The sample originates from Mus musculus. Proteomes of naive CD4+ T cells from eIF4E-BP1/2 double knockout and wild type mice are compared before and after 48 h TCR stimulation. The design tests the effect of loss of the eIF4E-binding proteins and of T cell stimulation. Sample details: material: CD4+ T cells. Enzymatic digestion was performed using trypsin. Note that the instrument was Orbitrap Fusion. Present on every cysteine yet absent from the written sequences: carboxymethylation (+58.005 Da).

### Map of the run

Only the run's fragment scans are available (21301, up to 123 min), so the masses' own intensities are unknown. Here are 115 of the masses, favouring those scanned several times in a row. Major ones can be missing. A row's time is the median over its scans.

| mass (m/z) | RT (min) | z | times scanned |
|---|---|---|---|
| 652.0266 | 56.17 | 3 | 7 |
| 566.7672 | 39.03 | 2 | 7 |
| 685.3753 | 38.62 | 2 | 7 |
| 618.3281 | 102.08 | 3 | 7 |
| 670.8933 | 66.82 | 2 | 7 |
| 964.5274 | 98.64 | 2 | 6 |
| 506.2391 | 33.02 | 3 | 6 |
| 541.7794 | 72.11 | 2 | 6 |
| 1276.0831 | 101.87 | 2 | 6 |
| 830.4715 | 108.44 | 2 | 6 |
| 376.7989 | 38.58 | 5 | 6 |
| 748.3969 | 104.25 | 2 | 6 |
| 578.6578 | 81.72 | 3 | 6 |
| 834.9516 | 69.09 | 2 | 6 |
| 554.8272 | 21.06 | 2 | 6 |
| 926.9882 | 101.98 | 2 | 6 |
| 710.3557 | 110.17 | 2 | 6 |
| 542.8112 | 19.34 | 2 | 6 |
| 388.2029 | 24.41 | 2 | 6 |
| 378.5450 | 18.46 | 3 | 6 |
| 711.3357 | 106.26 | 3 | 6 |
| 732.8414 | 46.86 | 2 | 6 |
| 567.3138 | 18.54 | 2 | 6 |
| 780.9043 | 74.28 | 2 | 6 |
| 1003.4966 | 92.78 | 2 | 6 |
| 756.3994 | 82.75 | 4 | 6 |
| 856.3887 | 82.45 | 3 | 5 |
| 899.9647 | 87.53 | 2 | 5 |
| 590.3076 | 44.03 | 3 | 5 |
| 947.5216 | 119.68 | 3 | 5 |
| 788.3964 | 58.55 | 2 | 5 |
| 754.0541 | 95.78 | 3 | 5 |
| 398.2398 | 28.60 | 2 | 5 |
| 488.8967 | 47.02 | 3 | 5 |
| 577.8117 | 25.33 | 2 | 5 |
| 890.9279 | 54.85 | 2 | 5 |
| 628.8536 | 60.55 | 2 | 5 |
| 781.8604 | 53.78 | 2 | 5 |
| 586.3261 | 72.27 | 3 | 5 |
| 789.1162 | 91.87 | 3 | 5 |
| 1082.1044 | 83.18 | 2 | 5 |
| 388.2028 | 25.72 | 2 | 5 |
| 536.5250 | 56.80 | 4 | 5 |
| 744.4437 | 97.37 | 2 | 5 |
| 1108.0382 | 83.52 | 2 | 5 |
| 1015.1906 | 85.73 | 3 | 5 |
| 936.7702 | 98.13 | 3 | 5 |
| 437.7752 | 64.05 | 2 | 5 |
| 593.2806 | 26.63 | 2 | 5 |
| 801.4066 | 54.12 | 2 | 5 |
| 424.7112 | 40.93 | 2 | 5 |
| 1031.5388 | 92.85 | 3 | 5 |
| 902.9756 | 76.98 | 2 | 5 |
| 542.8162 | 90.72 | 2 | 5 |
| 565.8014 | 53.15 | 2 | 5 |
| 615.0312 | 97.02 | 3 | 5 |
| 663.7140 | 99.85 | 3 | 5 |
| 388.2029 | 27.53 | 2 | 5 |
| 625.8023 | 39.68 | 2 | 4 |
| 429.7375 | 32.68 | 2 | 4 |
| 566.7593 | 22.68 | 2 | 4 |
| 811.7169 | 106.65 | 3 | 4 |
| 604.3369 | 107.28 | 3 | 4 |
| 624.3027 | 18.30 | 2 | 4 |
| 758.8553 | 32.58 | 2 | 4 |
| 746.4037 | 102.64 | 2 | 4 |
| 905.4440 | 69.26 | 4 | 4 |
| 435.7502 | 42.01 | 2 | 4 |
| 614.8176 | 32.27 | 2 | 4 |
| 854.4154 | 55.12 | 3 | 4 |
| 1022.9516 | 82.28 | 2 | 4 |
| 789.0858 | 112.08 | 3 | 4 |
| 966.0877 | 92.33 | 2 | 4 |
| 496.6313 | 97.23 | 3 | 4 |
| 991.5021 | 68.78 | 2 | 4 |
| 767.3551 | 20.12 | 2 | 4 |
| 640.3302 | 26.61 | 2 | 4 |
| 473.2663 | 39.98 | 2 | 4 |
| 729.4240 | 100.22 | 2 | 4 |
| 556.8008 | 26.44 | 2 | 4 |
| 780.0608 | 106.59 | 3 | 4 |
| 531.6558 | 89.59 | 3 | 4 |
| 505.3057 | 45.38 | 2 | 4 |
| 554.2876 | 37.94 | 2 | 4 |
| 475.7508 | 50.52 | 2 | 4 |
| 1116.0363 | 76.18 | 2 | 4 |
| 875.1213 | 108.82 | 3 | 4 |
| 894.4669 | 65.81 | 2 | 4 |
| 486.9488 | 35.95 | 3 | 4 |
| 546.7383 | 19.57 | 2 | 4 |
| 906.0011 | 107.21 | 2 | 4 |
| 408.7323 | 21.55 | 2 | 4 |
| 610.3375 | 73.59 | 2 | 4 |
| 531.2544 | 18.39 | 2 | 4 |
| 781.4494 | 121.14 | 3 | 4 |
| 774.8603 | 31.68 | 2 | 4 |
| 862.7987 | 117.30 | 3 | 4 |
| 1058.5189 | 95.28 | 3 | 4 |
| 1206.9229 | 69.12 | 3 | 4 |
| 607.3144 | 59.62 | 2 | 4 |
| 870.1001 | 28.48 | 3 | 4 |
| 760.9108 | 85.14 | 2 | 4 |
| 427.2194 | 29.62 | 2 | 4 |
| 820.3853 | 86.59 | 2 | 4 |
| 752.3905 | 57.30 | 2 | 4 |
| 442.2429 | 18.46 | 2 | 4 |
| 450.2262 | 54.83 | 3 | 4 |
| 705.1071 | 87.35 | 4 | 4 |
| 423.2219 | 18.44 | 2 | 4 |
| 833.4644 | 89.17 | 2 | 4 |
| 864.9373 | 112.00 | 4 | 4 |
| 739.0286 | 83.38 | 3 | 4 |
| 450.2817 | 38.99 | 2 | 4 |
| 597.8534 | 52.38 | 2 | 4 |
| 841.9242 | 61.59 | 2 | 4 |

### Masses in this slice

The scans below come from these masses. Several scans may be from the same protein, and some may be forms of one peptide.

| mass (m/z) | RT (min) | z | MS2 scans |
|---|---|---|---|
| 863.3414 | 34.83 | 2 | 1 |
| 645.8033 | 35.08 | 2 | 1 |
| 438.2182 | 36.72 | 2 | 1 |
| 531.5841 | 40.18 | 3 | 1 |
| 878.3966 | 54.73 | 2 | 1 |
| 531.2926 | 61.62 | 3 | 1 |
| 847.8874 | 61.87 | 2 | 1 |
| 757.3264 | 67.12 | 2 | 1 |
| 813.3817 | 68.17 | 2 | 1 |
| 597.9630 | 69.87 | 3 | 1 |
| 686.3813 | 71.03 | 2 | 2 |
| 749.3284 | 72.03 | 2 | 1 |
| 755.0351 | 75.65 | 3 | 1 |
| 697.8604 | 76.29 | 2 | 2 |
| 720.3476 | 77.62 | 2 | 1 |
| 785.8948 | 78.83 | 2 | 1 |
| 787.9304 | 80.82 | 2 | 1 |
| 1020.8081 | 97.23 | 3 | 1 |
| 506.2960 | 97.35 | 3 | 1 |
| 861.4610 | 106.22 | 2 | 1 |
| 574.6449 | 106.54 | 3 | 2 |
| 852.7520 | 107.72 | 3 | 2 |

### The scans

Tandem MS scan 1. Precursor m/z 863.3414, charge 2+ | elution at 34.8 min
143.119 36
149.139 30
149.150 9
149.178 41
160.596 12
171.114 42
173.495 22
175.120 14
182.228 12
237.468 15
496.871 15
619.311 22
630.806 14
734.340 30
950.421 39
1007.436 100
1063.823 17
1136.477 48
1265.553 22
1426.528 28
Ranked matches:
  AVECEEGSEDDESLR	99%
Protein: Cleavage and polyadenylation specificity factor subunit 3 (Cpsf3, Q9QXK7)
Fragment ions: {"175.120": "y1 +R", "619.311": "y5", "734.340": "y6 +D", "950.421": "y8 +SE", "1007.436": "y9 +G", "1136.477": "y10 +E", "1426.528": "y12 +CE", "171.114": "b2 +AV", "143.119": "a2"}

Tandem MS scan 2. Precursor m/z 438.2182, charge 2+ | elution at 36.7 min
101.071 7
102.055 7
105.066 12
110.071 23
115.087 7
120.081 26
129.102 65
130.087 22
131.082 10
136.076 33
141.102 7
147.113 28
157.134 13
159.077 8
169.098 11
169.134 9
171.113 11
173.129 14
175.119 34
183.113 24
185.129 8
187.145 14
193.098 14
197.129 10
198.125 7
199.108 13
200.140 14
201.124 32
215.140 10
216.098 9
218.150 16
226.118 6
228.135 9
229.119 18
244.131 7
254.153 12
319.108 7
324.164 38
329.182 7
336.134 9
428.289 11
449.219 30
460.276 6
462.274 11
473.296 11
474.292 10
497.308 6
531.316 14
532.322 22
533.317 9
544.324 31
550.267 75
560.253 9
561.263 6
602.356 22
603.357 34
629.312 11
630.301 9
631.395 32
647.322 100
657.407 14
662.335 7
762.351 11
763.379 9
Ranked matches:
  IDPTLCR	99%
Protein: Eukaryotic translation initiation factor 2 subunit 3, X-linked (Eif2s3x, Q9Z0N1) (or a close relative)
Fragment ions: {"175.119": "y1 +R", "336.134": "y2 +C", "449.219": "y3 +L", "550.267": "y4 +T", "647.322": "y5 +P", "324.164": "y5(2+)", "762.351": "y6 +D", "229.119": "b2 +ID", "319.108": "y2-17", "629.312": "y5-18", "630.301": "y5-17", "201.124": "a2"}

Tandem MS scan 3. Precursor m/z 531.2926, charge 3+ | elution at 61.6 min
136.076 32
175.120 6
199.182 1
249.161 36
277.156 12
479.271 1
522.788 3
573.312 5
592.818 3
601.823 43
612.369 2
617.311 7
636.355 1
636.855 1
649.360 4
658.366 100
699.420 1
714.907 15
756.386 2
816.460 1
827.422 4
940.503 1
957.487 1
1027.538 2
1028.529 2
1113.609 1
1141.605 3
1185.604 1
Ranked matches:
  YLLGTSLARPCIAR	99%
Protein: Argininosuccinate synthase (Ass1, P16460)
Fragment ions: {"175.120": "y1 +R", "617.311": "y5", "479.271": "y8(2+) +LAR", "522.788": "y9(2+) +S", "573.312": "y10(2+) +T", "601.823": "y11(2+) +G", "658.366": "y12(2+) +L", "714.907": "y13(2+) +L", "277.156": "b2 +YL", "756.386": "y6-17", "827.422": "y7-17", "940.503": "y8-17", "1027.538": "y9-17", "1185.604": "y11-17", "592.818": "y11-18(2+)", "649.360": "y12-18(2+)", "249.161": "a2", "136.076": "imm. Y"}

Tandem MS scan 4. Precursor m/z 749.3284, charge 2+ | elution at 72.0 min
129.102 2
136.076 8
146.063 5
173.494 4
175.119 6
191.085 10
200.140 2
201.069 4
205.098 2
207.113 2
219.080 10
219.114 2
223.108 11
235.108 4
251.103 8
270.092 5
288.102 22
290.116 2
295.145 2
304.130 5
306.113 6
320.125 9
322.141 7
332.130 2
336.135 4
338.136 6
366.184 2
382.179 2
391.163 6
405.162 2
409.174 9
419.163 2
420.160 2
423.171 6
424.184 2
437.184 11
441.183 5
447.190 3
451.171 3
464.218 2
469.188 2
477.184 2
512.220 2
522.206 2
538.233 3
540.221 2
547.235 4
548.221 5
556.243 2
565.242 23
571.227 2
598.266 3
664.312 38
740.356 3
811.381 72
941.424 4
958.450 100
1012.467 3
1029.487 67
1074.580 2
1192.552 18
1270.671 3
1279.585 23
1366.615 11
Ranked matches:
  MSSYAFFVQTCR	99%
Protein: High mobility group protein B1 (Hmgb1, P63158) (or a close relative)
Fragment ions: {"175.119": "y1 +R", "336.135": "y2 +C", "437.184": "y3 +T", "565.242": "y4 +Q", "664.312": "y5 +V", "811.381": "y6 +F", "958.450": "y7 +F", "1029.487": "y8 +A", "1192.552": "y9 +Y", "1279.585": "y10 +S", "1366.615": "y11 +S", "219.080": "b2 +MS", "306.113": "b3 +S", "420.160": "y3-17", "547.235": "y4-18", "548.221": "y4-17", "941.424": "y7-17", "1012.467": "y8-17", "201.069": "b2-18", "288.102": "b3-18", "451.171": "b4-18", "522.206": "b5-18", "191.085": "a2", "207.113": "internal YA-28", "219.114": "internal AF", "223.108": "internal SY-28", "235.108": "internal YA", "251.103": "internal SY", "295.145": "internal FF", "304.130": "internal SYA-18", "320.125": "internal SSY-18", "322.141": "internal SYA", "338.136": "internal SSY", "366.184": "internal AFF", "382.179": "internal YAF", "409.174": "internal SSYA", "136.076": "imm. Y"}

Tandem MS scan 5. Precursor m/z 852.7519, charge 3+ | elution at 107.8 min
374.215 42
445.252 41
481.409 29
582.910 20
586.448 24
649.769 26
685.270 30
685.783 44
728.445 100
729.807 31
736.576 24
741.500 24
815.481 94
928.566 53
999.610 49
Ranked matches:
  YCTFNDDIQGTAAVALSGLLAAQR	90%
Protein: NAD-dependent malic enzyme, mitochondrial (Me2, Q99KE1)
Fragment ions: {"374.215": "y3 +AQR", "445.252": "y4 +A", "728.445": "y7 +GLL", "815.481": "y8 +S", "928.566": "y9 +L", "999.610": "y10 +A"}

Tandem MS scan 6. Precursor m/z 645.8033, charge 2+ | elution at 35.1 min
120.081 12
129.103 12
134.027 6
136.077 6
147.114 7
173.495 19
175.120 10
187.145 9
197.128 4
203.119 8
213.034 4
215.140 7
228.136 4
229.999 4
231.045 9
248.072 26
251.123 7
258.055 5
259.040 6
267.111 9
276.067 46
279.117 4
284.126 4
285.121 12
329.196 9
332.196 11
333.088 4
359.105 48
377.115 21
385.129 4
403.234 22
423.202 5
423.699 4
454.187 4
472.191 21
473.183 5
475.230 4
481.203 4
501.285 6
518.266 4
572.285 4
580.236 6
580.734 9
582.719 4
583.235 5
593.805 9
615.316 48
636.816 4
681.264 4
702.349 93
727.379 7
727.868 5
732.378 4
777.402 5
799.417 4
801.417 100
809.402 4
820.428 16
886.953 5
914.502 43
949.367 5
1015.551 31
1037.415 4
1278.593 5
Ranked matches:
  NCTIVSPDAGGAK	99%
Protein: Ribose-phosphate pyrophosphokinase 1 (Prps1, Q9D7G0)
Fragment ions: {"147.114": "y1 +K", "332.196": "y4 +GGA", "403.234": "y5 +A", "518.266": "y6 +D", "615.316": "y7 +P", "702.349": "y8 +S", "801.417": "y9 +V", "914.502": "y10 +I", "1015.551": "y11 +T", "276.067": "b2 +NC", "377.115": "b3 +T", "129.103": "y1-18", "251.123": "y6-17(2+)", "258.055": "b2-18", "259.040": "b2-17", "359.105": "b3-18", "472.191": "b4-18", "248.072": "a2", "187.145": "internal TI-28", "197.128": "internal TI-18", "215.140": "internal TI", "284.126": "internal PDA"}

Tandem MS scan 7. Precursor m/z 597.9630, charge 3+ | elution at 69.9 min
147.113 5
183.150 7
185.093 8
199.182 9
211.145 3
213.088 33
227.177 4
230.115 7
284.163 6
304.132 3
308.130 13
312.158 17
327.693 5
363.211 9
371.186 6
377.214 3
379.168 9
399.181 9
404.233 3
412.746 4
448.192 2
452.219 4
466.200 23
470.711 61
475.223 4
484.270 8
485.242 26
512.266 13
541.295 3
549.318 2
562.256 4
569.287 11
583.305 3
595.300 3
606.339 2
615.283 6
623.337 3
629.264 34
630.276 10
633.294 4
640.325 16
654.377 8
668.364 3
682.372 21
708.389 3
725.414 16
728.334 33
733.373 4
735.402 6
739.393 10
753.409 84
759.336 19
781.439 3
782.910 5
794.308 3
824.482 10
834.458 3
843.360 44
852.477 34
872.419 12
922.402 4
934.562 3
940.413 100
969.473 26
Ranked matches:
  GFGHIGIAVPDVYSACK	99%
Protein: Lactoylglutathione lyase (Glo1, Q9CPU0)
Fragment ions: {"147.113": "y1 +K", "308.130": "y2 +C", "379.168": "y3 +A", "466.200": "y4 +S", "629.264": "y5 +Y", "728.334": "y6 +V", "843.360": "y7 +D", "940.413": "y8 +P", "470.711": "y8(2+)", "399.181": "b4", "512.266": "b5 +I", "569.287": "b6 +G", "682.372": "b7 +I", "753.409": "b8 +A", "852.477": "b9 +V", "448.192": "y4-18", "922.402": "y8-18", "735.402": "b8-18", "371.186": "a4", "484.270": "a5", "541.295": "a6", "654.377": "a7", "725.414": "a8", "824.482": "a9", "185.093": "internal PD-28", "213.088": "internal PD", "312.158": "internal VPD", "475.223": "internal PDVY", "562.256": "internal PDVYS", "633.294": "internal PDVYSA"}

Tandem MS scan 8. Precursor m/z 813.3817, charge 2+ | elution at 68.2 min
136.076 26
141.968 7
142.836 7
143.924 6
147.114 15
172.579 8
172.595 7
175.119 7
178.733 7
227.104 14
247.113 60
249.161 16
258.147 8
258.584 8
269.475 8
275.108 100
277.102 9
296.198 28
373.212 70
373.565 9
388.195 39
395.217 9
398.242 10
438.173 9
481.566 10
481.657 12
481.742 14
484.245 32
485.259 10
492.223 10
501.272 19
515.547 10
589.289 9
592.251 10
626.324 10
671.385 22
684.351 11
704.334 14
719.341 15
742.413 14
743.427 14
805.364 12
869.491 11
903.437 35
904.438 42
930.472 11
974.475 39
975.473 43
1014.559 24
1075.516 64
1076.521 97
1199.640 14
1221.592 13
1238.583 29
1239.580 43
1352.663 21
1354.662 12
Ranked matches:
  LCLYTACAGIQPEK	99%
Protein: NAD-dependent malic enzyme, mitochondrial (Me2, Q99KE1)
Fragment ions: {"147.114": "y1 +K", "373.212": "y3 +PE", "501.272": "y4 +Q", "671.385": "y6 +GI", "742.413": "y7 +A", "903.437": "y8 +C", "974.475": "y9 +A", "1075.516": "y10 +T", "1238.583": "y11 +Y", "275.108": "b2 +LC", "388.195": "b3 +L", "258.147": "y2-18", "484.245": "y4-17", "247.113": "a2", "227.104": "internal PE", "438.173": "internal CLY", "136.076": "imm. Y", "975.473": "y9+i", "1239.580": "y11+i"}

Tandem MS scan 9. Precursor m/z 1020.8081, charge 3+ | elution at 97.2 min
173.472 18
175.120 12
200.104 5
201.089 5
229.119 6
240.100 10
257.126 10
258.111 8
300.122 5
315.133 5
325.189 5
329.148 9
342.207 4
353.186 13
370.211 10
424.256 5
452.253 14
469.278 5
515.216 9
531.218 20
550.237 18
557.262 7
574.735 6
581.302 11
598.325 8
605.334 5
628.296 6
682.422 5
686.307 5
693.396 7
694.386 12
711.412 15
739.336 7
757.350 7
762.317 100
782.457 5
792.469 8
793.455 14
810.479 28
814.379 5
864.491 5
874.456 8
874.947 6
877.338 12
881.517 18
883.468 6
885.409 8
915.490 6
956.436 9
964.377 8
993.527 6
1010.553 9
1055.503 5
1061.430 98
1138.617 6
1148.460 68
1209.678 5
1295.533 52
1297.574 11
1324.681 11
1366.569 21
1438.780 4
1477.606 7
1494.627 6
Ranked matches:
  QQLVELVAEQADLEQAFSPSDPDCVDR	99%
Protein: Apoptosis inhibitor 5 (Api5, O35841)
Fragment ions: {"175.120": "y1 +R", "550.237": "y4 +CVD", "762.317": "y6 +PD", "877.338": "y7 +D", "964.377": "y8 +S", "1061.430": "y9 +P", "531.218": "y9(2+)", "1148.460": "y10 +S", "574.735": "y10(2+)", "1295.533": "y11 +F", "1366.569": "y12 +A", "1494.627": "y13 +Q", "257.126": "b2 +QQ", "370.211": "b3 +L", "469.278": "b4 +V", "598.325": "b5 +E", "711.412": "b6 +L", "810.479": "b7 +V", "881.517": "b8 +A", "1010.553": "b9 +E", "1138.617": "b10 +Q", "1324.681": "b12 +AD", "1477.606": "y13-17", "240.100": "b2-17", "353.186": "b3-17", "452.253": "b4-17", "581.302": "b5-17", "693.396": "b6-18", "694.386": "b6-17", "792.469": "b7-18", "793.455": "b7-17", "864.491": "b8-17", "993.527": "b9-17", "200.104": "internal QA", "201.089": "internal AE", "229.119": "internal VE", "258.111": "internal EQ", "300.122": "internal PSD", "315.133": "internal QAD", "329.148": "internal AEQ", "342.207": "internal LVE"}

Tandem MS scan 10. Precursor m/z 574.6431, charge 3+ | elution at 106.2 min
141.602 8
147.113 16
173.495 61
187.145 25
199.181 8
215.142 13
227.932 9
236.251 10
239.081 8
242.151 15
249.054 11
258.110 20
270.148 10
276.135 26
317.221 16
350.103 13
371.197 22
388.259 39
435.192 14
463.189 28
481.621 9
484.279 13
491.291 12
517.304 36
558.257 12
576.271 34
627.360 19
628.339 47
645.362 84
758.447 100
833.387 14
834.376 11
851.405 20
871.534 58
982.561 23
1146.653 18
Ranked matches:
  ITSCIFQLLQEAGIK	99%
Protein: Bifunctional phosphoribosylaminoimidazole carboxylase/phosphoribosylaminoimidazole succinocarboxamide synthetase (Paics, Q9DCL9)
Fragment ions: {"147.113": "y1 +K", "317.221": "y3 +GI", "388.259": "y4 +A", "517.304": "y5 +E", "645.362": "y6 +Q", "758.447": "y7 +L", "871.534": "y8 +L", "1146.653": "y10 +FQ", "215.142": "b2 +IT", "463.189": "b4 +SC", "576.271": "b5 +I", "851.405": "b7 +FQ", "628.339": "y6-17", "982.561": "y9-17", "491.291": "y9-18(2+)", "833.387": "b7-18", "834.376": "b7-17", "187.145": "a2", "435.192": "a4", "242.151": "internal QL", "249.054": "internal SC", "258.110": "internal QE", "276.135": "internal FQ", "350.103": "internal TSC", "371.197": "internal LQE", "484.279": "internal LLQE"}

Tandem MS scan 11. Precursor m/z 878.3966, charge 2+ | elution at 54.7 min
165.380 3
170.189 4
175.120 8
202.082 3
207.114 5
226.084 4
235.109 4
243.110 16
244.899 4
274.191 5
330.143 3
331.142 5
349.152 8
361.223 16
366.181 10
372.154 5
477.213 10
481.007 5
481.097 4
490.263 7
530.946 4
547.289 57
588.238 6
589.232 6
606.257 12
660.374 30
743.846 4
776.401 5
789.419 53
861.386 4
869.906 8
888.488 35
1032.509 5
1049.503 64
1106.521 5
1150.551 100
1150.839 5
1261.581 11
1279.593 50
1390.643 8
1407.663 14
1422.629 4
Ranked matches:
  FSNQETCVEIGESVR	99%
Protein: Ribose-phosphate pyrophosphokinase 1 (Prps1, Q9D7G0)
Fragment ions: {"175.120": "y1 +R", "274.191": "y2 +V", "361.223": "y3 +S", "490.263": "y4 +E", "547.289": "y5 +G", "660.374": "y6 +I", "789.419": "y7 +E", "888.488": "y8 +V", "1049.503": "y9 +C", "1150.551": "y10 +T", "1279.593": "y11 +E", "1407.663": "y12 +Q", "235.109": "b2 +FS", "349.152": "b3 +N", "477.213": "b4 +Q", "606.257": "b5 +E", "1261.581": "y11-18", "1390.643": "y12-17", "331.142": "b3-18", "589.232": "b5-17", "207.114": "a2", "202.082": "internal SN", "243.110": "internal NQ", "330.143": "internal SNQ", "372.154": "internal NQE"}

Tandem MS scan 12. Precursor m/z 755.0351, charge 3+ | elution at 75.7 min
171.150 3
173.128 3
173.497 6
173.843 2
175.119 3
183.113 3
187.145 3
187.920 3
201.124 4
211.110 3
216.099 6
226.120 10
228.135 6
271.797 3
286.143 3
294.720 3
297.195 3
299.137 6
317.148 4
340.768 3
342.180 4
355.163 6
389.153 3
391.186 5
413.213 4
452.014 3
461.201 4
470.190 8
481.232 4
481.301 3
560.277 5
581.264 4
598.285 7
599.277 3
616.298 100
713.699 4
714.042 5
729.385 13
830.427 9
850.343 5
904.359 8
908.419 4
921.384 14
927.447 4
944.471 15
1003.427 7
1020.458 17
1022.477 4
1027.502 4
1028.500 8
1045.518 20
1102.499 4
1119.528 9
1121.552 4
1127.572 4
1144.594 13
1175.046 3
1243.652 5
Ranked matches:
  INNACFEAVVVTNTIPQEDK	99%
Protein: Ribose-phosphate pyrophosphokinase 1 (Prps1, Q9D7G0)
Fragment ions: {"391.186": "y3 +EDK", "616.298": "y5 +PQ", "729.385": "y6 +I", "830.427": "y7 +T", "944.471": "y8 +N", "1045.518": "y9 +T", "1144.594": "y10 +V", "1243.652": "y11 +V", "228.135": "b2 +IN", "342.180": "b3 +N", "413.213": "b4 +A", "850.343": "b7 +CFE", "921.384": "b8 +A", "1020.458": "b9 +V", "1119.528": "b10 +V", "598.285": "y5-18", "599.277": "y5-17", "927.447": "y8-17", "1027.502": "y9-18", "1028.500": "y9-17", "1127.572": "y10-17", "211.110": "b2-17", "904.359": "b8-17", "1003.427": "b9-17", "1102.499": "b10-17", "183.113": "internal VT-18", "201.124": "internal VT", "216.099": "internal TN", "226.120": "internal PQ", "299.137": "internal TNT-18", "317.148": "internal TNT", "355.163": "internal PQE", "470.190": "internal PQED"}

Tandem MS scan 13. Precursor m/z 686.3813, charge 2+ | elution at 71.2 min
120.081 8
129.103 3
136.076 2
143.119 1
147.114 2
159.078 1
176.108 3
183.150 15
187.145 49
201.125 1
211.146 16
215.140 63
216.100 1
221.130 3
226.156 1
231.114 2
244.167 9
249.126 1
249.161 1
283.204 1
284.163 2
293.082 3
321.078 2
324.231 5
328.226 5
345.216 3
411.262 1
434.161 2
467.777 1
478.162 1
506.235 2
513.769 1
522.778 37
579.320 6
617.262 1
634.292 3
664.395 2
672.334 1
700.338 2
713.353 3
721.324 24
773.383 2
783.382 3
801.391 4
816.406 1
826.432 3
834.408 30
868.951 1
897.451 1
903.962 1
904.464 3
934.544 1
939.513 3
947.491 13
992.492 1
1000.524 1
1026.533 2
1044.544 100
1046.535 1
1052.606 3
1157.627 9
Ranked matches:
  TIIPLISQCTPK	99%
Protein: Malate dehydrogenase, mitochondrial (Mdh2, P08249)
Fragment ions: {"147.114": "y1 +K", "244.167": "y2 +P", "345.216": "y3 +T", "506.235": "y4 +C", "634.292": "y5 +Q", "721.324": "y6 +S", "834.408": "y7 +I", "947.491": "y8 +L", "1044.544": "y9 +P", "522.778": "y9(2+)", "1157.627": "y10 +I", "579.320": "y10(2+)", "215.140": "b2 +TI", "328.226": "b3 +I", "129.103": "y1-18", "226.156": "y2-18", "617.262": "y5-17", "1026.533": "y9-18", "513.769": "y9-18(2+)", "187.145": "a2", "183.150": "internal IP-28", "201.125": "internal IS", "211.146": "internal IP", "216.100": "internal SQ", "324.231": "internal IIP", "411.262": "internal PLIS", "478.162": "internal SQCT", "700.338": "internal PLISQC"}

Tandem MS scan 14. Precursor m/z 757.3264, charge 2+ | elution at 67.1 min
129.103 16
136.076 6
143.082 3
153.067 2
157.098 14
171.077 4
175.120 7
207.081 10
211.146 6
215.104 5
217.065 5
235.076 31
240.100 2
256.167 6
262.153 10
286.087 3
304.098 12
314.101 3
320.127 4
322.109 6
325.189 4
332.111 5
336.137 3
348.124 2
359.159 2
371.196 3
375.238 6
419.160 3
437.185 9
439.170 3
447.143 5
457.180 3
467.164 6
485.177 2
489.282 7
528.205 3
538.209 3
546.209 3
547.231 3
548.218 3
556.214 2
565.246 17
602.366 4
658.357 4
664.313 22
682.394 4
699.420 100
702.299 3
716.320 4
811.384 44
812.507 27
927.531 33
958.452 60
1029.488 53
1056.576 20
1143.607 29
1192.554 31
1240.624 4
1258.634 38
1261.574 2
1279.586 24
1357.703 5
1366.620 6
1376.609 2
Against scan 4, the neutral mass is about 16.00 Da heavier. Shared peaks include that scan's y4, y5, y6, y7, y8, y9, y10 and y11. Shifted by that mass: that scan's b2 to 235.076, b3 to 322.109.
Ranked matches:
  M[Oxidation]SSYAFFVQTCR	99%
Protein: High mobility group protein B1 (Hmgb1, P63158) (or a close relative)
Fragment ions: {"175.120": "y1 +R", "336.137": "y2 +C", "437.185": "y3 +T", "565.246": "y4 +Q", "664.313": "y5 +V", "811.384": "y6 +F", "958.452": "y7 +F", "1029.488": "y8 +A", "1192.554": "y9 +Y", "1279.586": "y10 +S", "1366.620": "y11 +S", "235.076": "b2 +M[Oxidation]S", "322.109": "b3 +S", "485.177": "b4 +Y", "556.214": "b5 +A", "547.231": "y4-18", "548.218": "y4-17", "1261.574": "y10-18", "171.077": "b2-64", "217.065": "b2-18", "304.098": "b3-18", "467.164": "b4-18", "207.081": "a2", "457.180": "a4", "136.076": "imm. Y"}

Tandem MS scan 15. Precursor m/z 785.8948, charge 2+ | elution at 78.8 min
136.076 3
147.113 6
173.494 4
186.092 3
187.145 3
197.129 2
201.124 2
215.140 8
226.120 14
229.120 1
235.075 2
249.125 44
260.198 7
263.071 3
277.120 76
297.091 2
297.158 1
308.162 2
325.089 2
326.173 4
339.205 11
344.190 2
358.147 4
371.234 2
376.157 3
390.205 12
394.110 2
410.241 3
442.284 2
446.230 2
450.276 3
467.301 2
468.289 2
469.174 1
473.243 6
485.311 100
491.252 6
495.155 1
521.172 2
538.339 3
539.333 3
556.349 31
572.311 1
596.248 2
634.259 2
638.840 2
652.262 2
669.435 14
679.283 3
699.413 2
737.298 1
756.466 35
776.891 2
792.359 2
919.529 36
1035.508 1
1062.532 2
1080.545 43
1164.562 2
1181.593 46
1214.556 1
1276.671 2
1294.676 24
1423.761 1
Ranked matches:
  FELTCYSLAPQIK	99%
Protein: Argininosuccinate synthase (Ass1, P16460)
Fragment ions: {"147.113": "y1 +K", "260.198": "y2 +I", "485.311": "y4 +PQ", "556.349": "y5 +A", "669.435": "y6 +L", "756.466": "y7 +S", "919.529": "y8 +Y", "1080.545": "y9 +C", "1181.593": "y10 +T", "1294.676": "y11 +L", "277.120": "b2 +FE", "390.205": "b3 +L", "491.252": "b4 +T", "652.262": "b5 +C", "371.234": "y3-17", "467.301": "y4-18", "468.289": "y4-17", "1062.532": "y9-18", "1164.562": "y10-17", "1276.671": "y11-18", "638.840": "y11-18(2+)", "473.243": "b4-18", "634.259": "b5-18", "249.125": "a2", "776.891": "parent-18(2+)", "187.145": "internal LT-28", "197.129": "internal LT-18", "201.124": "internal SL", "215.140": "internal LT", "226.120": "internal PQ", "235.075": "internal TC-28", "263.071": "internal TC", "297.091": "internal CY-28", "297.158": "internal APQ", "325.089": "internal CY", "339.205": "internal PQI", "358.147": "internal LTC-18", "376.157": "internal LTC", "410.241": "internal LAPQ", "136.076": "imm. Y"}

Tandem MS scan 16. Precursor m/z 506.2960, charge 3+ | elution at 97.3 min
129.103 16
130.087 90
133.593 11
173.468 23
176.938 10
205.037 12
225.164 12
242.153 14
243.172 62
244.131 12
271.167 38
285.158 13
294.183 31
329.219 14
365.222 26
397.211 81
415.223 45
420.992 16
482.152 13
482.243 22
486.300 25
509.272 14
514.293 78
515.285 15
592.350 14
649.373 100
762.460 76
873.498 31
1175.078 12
Ranked matches:
  KSIFVLPNDDLKK	60%
Protein: Bromodomain PHD finger transcription factor (Bptf, A2A654), if the peptide is right
Fragment ions: {"415.223": "y7(2+)", "329.219": "b3 +KSI", "129.103": "y1-18", "130.087": "y1-17", "486.300": "y4-17"}

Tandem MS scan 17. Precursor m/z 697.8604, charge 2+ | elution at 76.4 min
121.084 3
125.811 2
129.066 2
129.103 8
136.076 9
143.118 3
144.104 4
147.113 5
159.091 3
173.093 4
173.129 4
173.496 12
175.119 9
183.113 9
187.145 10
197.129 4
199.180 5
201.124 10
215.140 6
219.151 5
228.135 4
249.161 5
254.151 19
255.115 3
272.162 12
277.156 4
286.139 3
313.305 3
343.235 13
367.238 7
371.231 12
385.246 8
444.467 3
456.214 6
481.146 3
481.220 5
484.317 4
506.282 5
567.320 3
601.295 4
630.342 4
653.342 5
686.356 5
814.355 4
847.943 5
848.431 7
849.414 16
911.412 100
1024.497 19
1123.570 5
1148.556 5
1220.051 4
Ranked matches:
  VTAVIPCFPYAR	99%
Protein: Ribose-phosphate pyrophosphokinase 1 (Prps1, Q9D7G0) (or a close relative)
Fragment ions: {"175.119": "y1 +R", "506.282": "y4 +PYA", "653.342": "y5 +F", "814.355": "y6 +C", "911.412": "y7 +P", "456.214": "y7(2+)", "1024.497": "y8 +I", "1123.570": "y9 +V", "201.124": "b2 +VT", "272.162": "b3 +A", "371.231": "b4 +V", "484.317": "b5 +I", "183.113": "b2-18", "254.151": "b3-18", "173.129": "a2", "343.235": "a4", "173.093": "internal TA", "385.246": "internal TAVI", "136.076": "imm. Y"}

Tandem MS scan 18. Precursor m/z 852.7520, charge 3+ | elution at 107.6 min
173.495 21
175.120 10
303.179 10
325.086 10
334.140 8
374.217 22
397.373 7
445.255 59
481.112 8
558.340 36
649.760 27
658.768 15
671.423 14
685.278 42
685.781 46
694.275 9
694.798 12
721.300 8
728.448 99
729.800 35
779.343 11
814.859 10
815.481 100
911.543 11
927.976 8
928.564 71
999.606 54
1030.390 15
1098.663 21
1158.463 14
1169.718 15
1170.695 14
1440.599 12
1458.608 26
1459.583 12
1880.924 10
Same precursor as scan 5 and at about the same time. Recurring here: that scan's y3, y4, y7, y8, y9 and y10.
Ranked matches:
  YCTFNDDIQGTAAVALSGLLAAQR	99%
Protein: NAD-dependent malic enzyme, mitochondrial (Me2, Q99KE1)
Fragment ions: {"175.120": "y1 +R", "303.179": "y2 +Q", "374.217": "y3 +A", "445.255": "y4 +A", "558.340": "y5 +L", "671.423": "y6 +L", "728.448": "y7 +G", "815.481": "y8 +S", "928.564": "y9 +L", "999.606": "y10 +A", "1098.663": "y11 +V", "1169.718": "y12 +A", "325.086": "b2 +YC", "1030.390": "b8", "1158.463": "b9 +Q", "1458.608": "b13", "911.543": "y9-17", "1440.599": "b13-18"}

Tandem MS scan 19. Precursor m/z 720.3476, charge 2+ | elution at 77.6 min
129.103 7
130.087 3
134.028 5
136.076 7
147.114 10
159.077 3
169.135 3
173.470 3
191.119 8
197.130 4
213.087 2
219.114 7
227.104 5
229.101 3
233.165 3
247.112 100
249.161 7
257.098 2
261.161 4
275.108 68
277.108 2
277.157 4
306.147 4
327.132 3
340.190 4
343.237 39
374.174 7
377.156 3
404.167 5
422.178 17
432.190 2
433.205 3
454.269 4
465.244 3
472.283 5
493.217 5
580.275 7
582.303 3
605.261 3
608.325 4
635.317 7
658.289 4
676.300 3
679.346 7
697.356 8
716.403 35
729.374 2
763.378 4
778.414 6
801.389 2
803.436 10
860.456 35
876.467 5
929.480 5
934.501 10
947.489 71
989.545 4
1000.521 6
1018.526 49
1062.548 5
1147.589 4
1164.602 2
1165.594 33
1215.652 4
Ranked matches:
  CLFASGSPFEPVK	99%
Protein: NAD-dependent malic enzyme, mitochondrial (Me2, Q99KE1)
Fragment ions: {"147.114": "y1 +K", "343.237": "y3 +PV", "472.283": "y4 +E", "716.403": "y6 +PF", "803.436": "y7 +S", "860.456": "y8 +G", "947.489": "y9 +S", "1018.526": "y10 +A", "1165.594": "y11 +F", "275.108": "b2 +CL", "422.178": "b3 +F", "493.217": "b4 +A", "129.103": "y1-18", "130.087": "y1-17", "454.269": "y4-18", "929.480": "y9-18", "465.244": "y9-18(2+)", "1000.521": "y10-18", "1147.589": "y11-18", "257.098": "b2-18", "404.167": "b3-18", "134.028": "a1", "247.112": "a2", "159.077": "internal AS", "169.135": "internal PV-28", "191.119": "internal FA-28", "197.130": "internal PV", "219.114": "internal FA", "227.104": "internal EP", "233.165": "internal LF-28", "261.161": "internal LF", "306.147": "internal FAS", "374.174": "internal PFE"}

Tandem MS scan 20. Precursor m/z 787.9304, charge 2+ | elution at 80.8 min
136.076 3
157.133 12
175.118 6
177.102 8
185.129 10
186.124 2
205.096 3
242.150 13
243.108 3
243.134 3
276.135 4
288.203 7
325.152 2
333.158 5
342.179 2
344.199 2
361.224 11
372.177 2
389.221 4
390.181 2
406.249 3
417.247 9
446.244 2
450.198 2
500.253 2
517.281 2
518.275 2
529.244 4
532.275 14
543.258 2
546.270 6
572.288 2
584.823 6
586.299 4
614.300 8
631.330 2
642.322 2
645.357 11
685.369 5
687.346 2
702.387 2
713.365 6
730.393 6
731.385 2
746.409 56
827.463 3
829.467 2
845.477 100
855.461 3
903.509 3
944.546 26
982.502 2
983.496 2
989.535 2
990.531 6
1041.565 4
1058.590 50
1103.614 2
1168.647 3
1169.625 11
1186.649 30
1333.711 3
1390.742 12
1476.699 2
Ranked matches:
  ALGFQNVVTIDELR	99%
Protein: Haloacid dehalogenase-like hydrolase domain-containing 5 (Hdhd5, Q91WM2)
Fragment ions: {"175.118": "y1 +R", "288.203": "y2 +L", "417.247": "y3 +E", "532.275": "y4 +D", "645.357": "y5 +I", "746.409": "y6 +T", "845.477": "y7 +V", "944.546": "y8 +V", "1058.590": "y9 +N", "1186.649": "y10 +Q", "1333.711": "y11 +F", "1390.742": "y12 +G", "185.129": "b2 +AL", "242.150": "b3 +G", "389.221": "b4 +F", "517.281": "b5 +Q", "631.330": "b6 +N", "730.393": "b7 +V", "829.467": "b8 +V", "827.463": "y7-18", "1041.565": "y9-17", "1168.647": "y10-18", "1169.625": "y10-17", "584.823": "y10-18(2+)", "500.253": "b5-17", "614.300": "b6-17", "713.365": "b7-17", "157.133": "a2", "361.224": "a4", "177.102": "internal GF-28", "205.096": "internal GF", "243.108": "internal QN", "243.134": "internal EL", "276.135": "internal FQ", "333.158": "internal GFQ", "342.179": "internal QNV", "390.181": "internal FQN", "446.244": "internal LGFQ"}

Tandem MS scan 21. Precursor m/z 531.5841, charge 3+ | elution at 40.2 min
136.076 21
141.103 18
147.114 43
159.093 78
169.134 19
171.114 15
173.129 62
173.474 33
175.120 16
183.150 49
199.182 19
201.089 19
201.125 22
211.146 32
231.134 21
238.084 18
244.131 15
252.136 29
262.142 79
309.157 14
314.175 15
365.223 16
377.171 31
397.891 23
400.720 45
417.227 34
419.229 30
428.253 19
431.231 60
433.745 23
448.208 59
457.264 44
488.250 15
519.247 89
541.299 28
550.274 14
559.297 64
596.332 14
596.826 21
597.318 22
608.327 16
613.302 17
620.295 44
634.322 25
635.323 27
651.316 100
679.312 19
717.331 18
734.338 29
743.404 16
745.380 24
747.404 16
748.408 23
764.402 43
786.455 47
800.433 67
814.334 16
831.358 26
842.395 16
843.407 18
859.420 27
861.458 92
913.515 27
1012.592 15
Ranked matches:
  KLGEMWNNTAADDK	99%
Protein: High mobility group protein B1 (Hmgb1, P63158)
Fragment ions: {"147.114": "y1 +K", "262.142": "y2 +D", "377.171": "y3 +D", "448.208": "y4 +A", "519.247": "y5 +A", "620.295": "y6 +T", "734.338": "y7 +N", "428.253": "b4", "559.297": "b5 +M", "745.380": "b6 +W", "859.420": "b7 +N", "244.131": "y2-18", "831.358": "y8-17", "141.103": "b3-18(2+)", "842.395": "b7-17", "159.093": "imm. W"}
Another precursor seems to contribute: TVPLYESPR, 2+, precursor 531.28. Ions: y1 175.120, b2 201.125, y4 488.250, y5 651.316, y6 764.402, y7 861.458

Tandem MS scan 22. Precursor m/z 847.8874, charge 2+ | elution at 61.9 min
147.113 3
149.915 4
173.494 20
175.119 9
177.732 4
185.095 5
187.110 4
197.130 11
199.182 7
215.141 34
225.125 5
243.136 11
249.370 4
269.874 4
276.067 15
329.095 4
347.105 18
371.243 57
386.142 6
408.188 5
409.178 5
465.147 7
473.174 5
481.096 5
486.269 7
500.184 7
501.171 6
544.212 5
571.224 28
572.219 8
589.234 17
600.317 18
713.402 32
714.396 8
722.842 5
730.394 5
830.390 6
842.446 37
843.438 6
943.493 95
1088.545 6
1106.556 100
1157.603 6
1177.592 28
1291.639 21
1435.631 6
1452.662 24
Ranked matches:
  EICNAYTELNDPVR	99%
Protein: Lysine--tRNA ligase (Kars1, Q99MN1)
Fragment ions: {"175.119": "y1 +R", "371.243": "y3 +PV", "486.269": "y4 +D", "600.317": "y5 +N", "713.402": "y6 +L", "842.446": "y7 +E", "943.493": "y8 +T", "1106.556": "y9 +Y", "1177.592": "y10 +A", "1291.639": "y11 +N", "1452.662": "y12 +C", "243.136": "b2 +EI", "589.234": "b5 +CNA", "1088.545": "y9-18", "1435.631": "y12-17", "225.125": "b2-18", "386.142": "b3-18", "500.184": "b4-18", "501.171": "b4-17", "571.224": "b5-18", "215.141": "a2", "197.130": "internal PV", "276.067": "internal CN", "347.105": "internal CNA"}

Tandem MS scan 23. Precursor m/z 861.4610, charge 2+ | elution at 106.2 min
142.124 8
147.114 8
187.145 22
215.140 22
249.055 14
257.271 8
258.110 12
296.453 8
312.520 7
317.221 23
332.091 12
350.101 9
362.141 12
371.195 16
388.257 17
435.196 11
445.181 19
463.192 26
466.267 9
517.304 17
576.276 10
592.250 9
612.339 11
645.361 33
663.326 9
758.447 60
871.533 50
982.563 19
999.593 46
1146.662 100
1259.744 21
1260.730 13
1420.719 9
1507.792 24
The same neutral mass as scan 10, in a different charge state and at about the same time. Shared peaks include scan 10's y1, y3, y4, y5, y6, y7, y8 and y10.
Ranked matches:
  ITSCIFQLLQEAGIK	99%
Protein: Bifunctional phosphoribosylaminoimidazole carboxylase/phosphoribosylaminoimidazole succinocarboxamide synthetase (Paics, Q9DCL9)
Fragment ions: {"147.114": "y1 +K", "317.221": "y3 +GI", "388.257": "y4 +A", "517.304": "y5 +E", "645.361": "y6 +Q", "758.447": "y7 +L", "871.533": "y8 +L", "999.593": "y9 +Q", "1146.662": "y10 +F", "1259.744": "y11 +I", "1507.792": "y13 +SC", "215.140": "b2 +IT", "463.192": "b4 +SC", "576.276": "b5 +I", "982.563": "y9-17", "445.181": "b4-18", "187.145": "a2", "435.196": "a4", "249.055": "internal SC", "258.110": "internal QE", "362.141": "internal SCI", "371.195": "internal LQE"}

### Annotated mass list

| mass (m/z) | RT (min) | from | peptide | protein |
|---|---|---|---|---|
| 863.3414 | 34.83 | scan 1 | AVECEEGSEDDESLR | Cpsf3 |
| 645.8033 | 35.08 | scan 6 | NCTIVSPDAGGAK | Prps1 |
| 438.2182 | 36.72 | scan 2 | IDPTLCR | Eif2s3x (or a close relative) |
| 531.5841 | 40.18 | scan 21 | KLGEMWNNTAADDK | Hmgb1 |
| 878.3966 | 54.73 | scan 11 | FSNQETCVEIGESVR | Prps1 |
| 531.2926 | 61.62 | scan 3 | YLLGTSLARPCIAR | Ass1 |
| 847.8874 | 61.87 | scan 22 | EICNAYTELNDPVR | Kars1 |
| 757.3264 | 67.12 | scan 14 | M[Oxidation]SSYAFFVQTCR | Hmgb1 (or a close relative) |
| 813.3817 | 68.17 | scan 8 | LCLYTACAGIQPEK | Me2 |
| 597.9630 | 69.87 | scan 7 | GFGHIGIAVPDVYSACK | Glo1 |
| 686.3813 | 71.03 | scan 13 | TIIPLISQCTPK | Mdh2 |
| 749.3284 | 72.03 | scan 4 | MSSYAFFVQTCR | Hmgb1 (or a close relative) |
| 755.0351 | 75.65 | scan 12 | INNACFEAVVVTNTIPQEDK | Prps1 |
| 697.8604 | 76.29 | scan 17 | VTAVIPCFPYAR | Prps1 (or a close relative) |
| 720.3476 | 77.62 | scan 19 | CLFASGSPFEPVK | Me2 |
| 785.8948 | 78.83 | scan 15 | FELTCYSLAPQIK | Ass1 |
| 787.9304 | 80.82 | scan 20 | ALGFQNVVTIDELR | Hdhd5 |
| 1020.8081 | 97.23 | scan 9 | QQLVELVAEQADLEQAFSPSDPDCVDR | Api5 |
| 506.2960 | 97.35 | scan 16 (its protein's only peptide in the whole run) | KSIFVLPNDDLKK (uncertain) | Bptf, if the peptide is right (rests on one peptide) |
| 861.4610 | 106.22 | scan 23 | ITSCIFQLLQEAGIK | Paics |
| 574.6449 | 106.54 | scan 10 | ITSCIFQLLQEAGIK | Paics |
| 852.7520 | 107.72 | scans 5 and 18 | YCTFNDDIQGTAAVALSGLLAAQR | Me2 |

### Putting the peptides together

- Scans 3 and 15: 2 peptides of Argininosuccinate synthase (Ass1, P16460). These scans cover residues 87-100 and 128-140 of its 412 residues.
- Scans 4, 14 and 21: 2 peptides of High mobility group protein B1 (Hmgb1, P63158). These scans cover residues 13-24 and 128-141 of its 215 residues. 1 of the peptides could also come from a close relative.
- Scans 5, 8, 18 and 19: 3 peptides of NAD-dependent malic enzyme, mitochondrial (Me2, Q99KE1). These scans cover residues 184-197, 273-296 and 441-453 of its 589 residues.
- Scans 6, 11, 12 and 17: 4 peptides of Ribose-phosphate pyrophosphokinase 1 (Prps1, Q9D7G0). These scans cover residues 35-49, 85-96, 164-176 and 261-280 of its 318 residues. 1 of the peptides could also come from a close relative.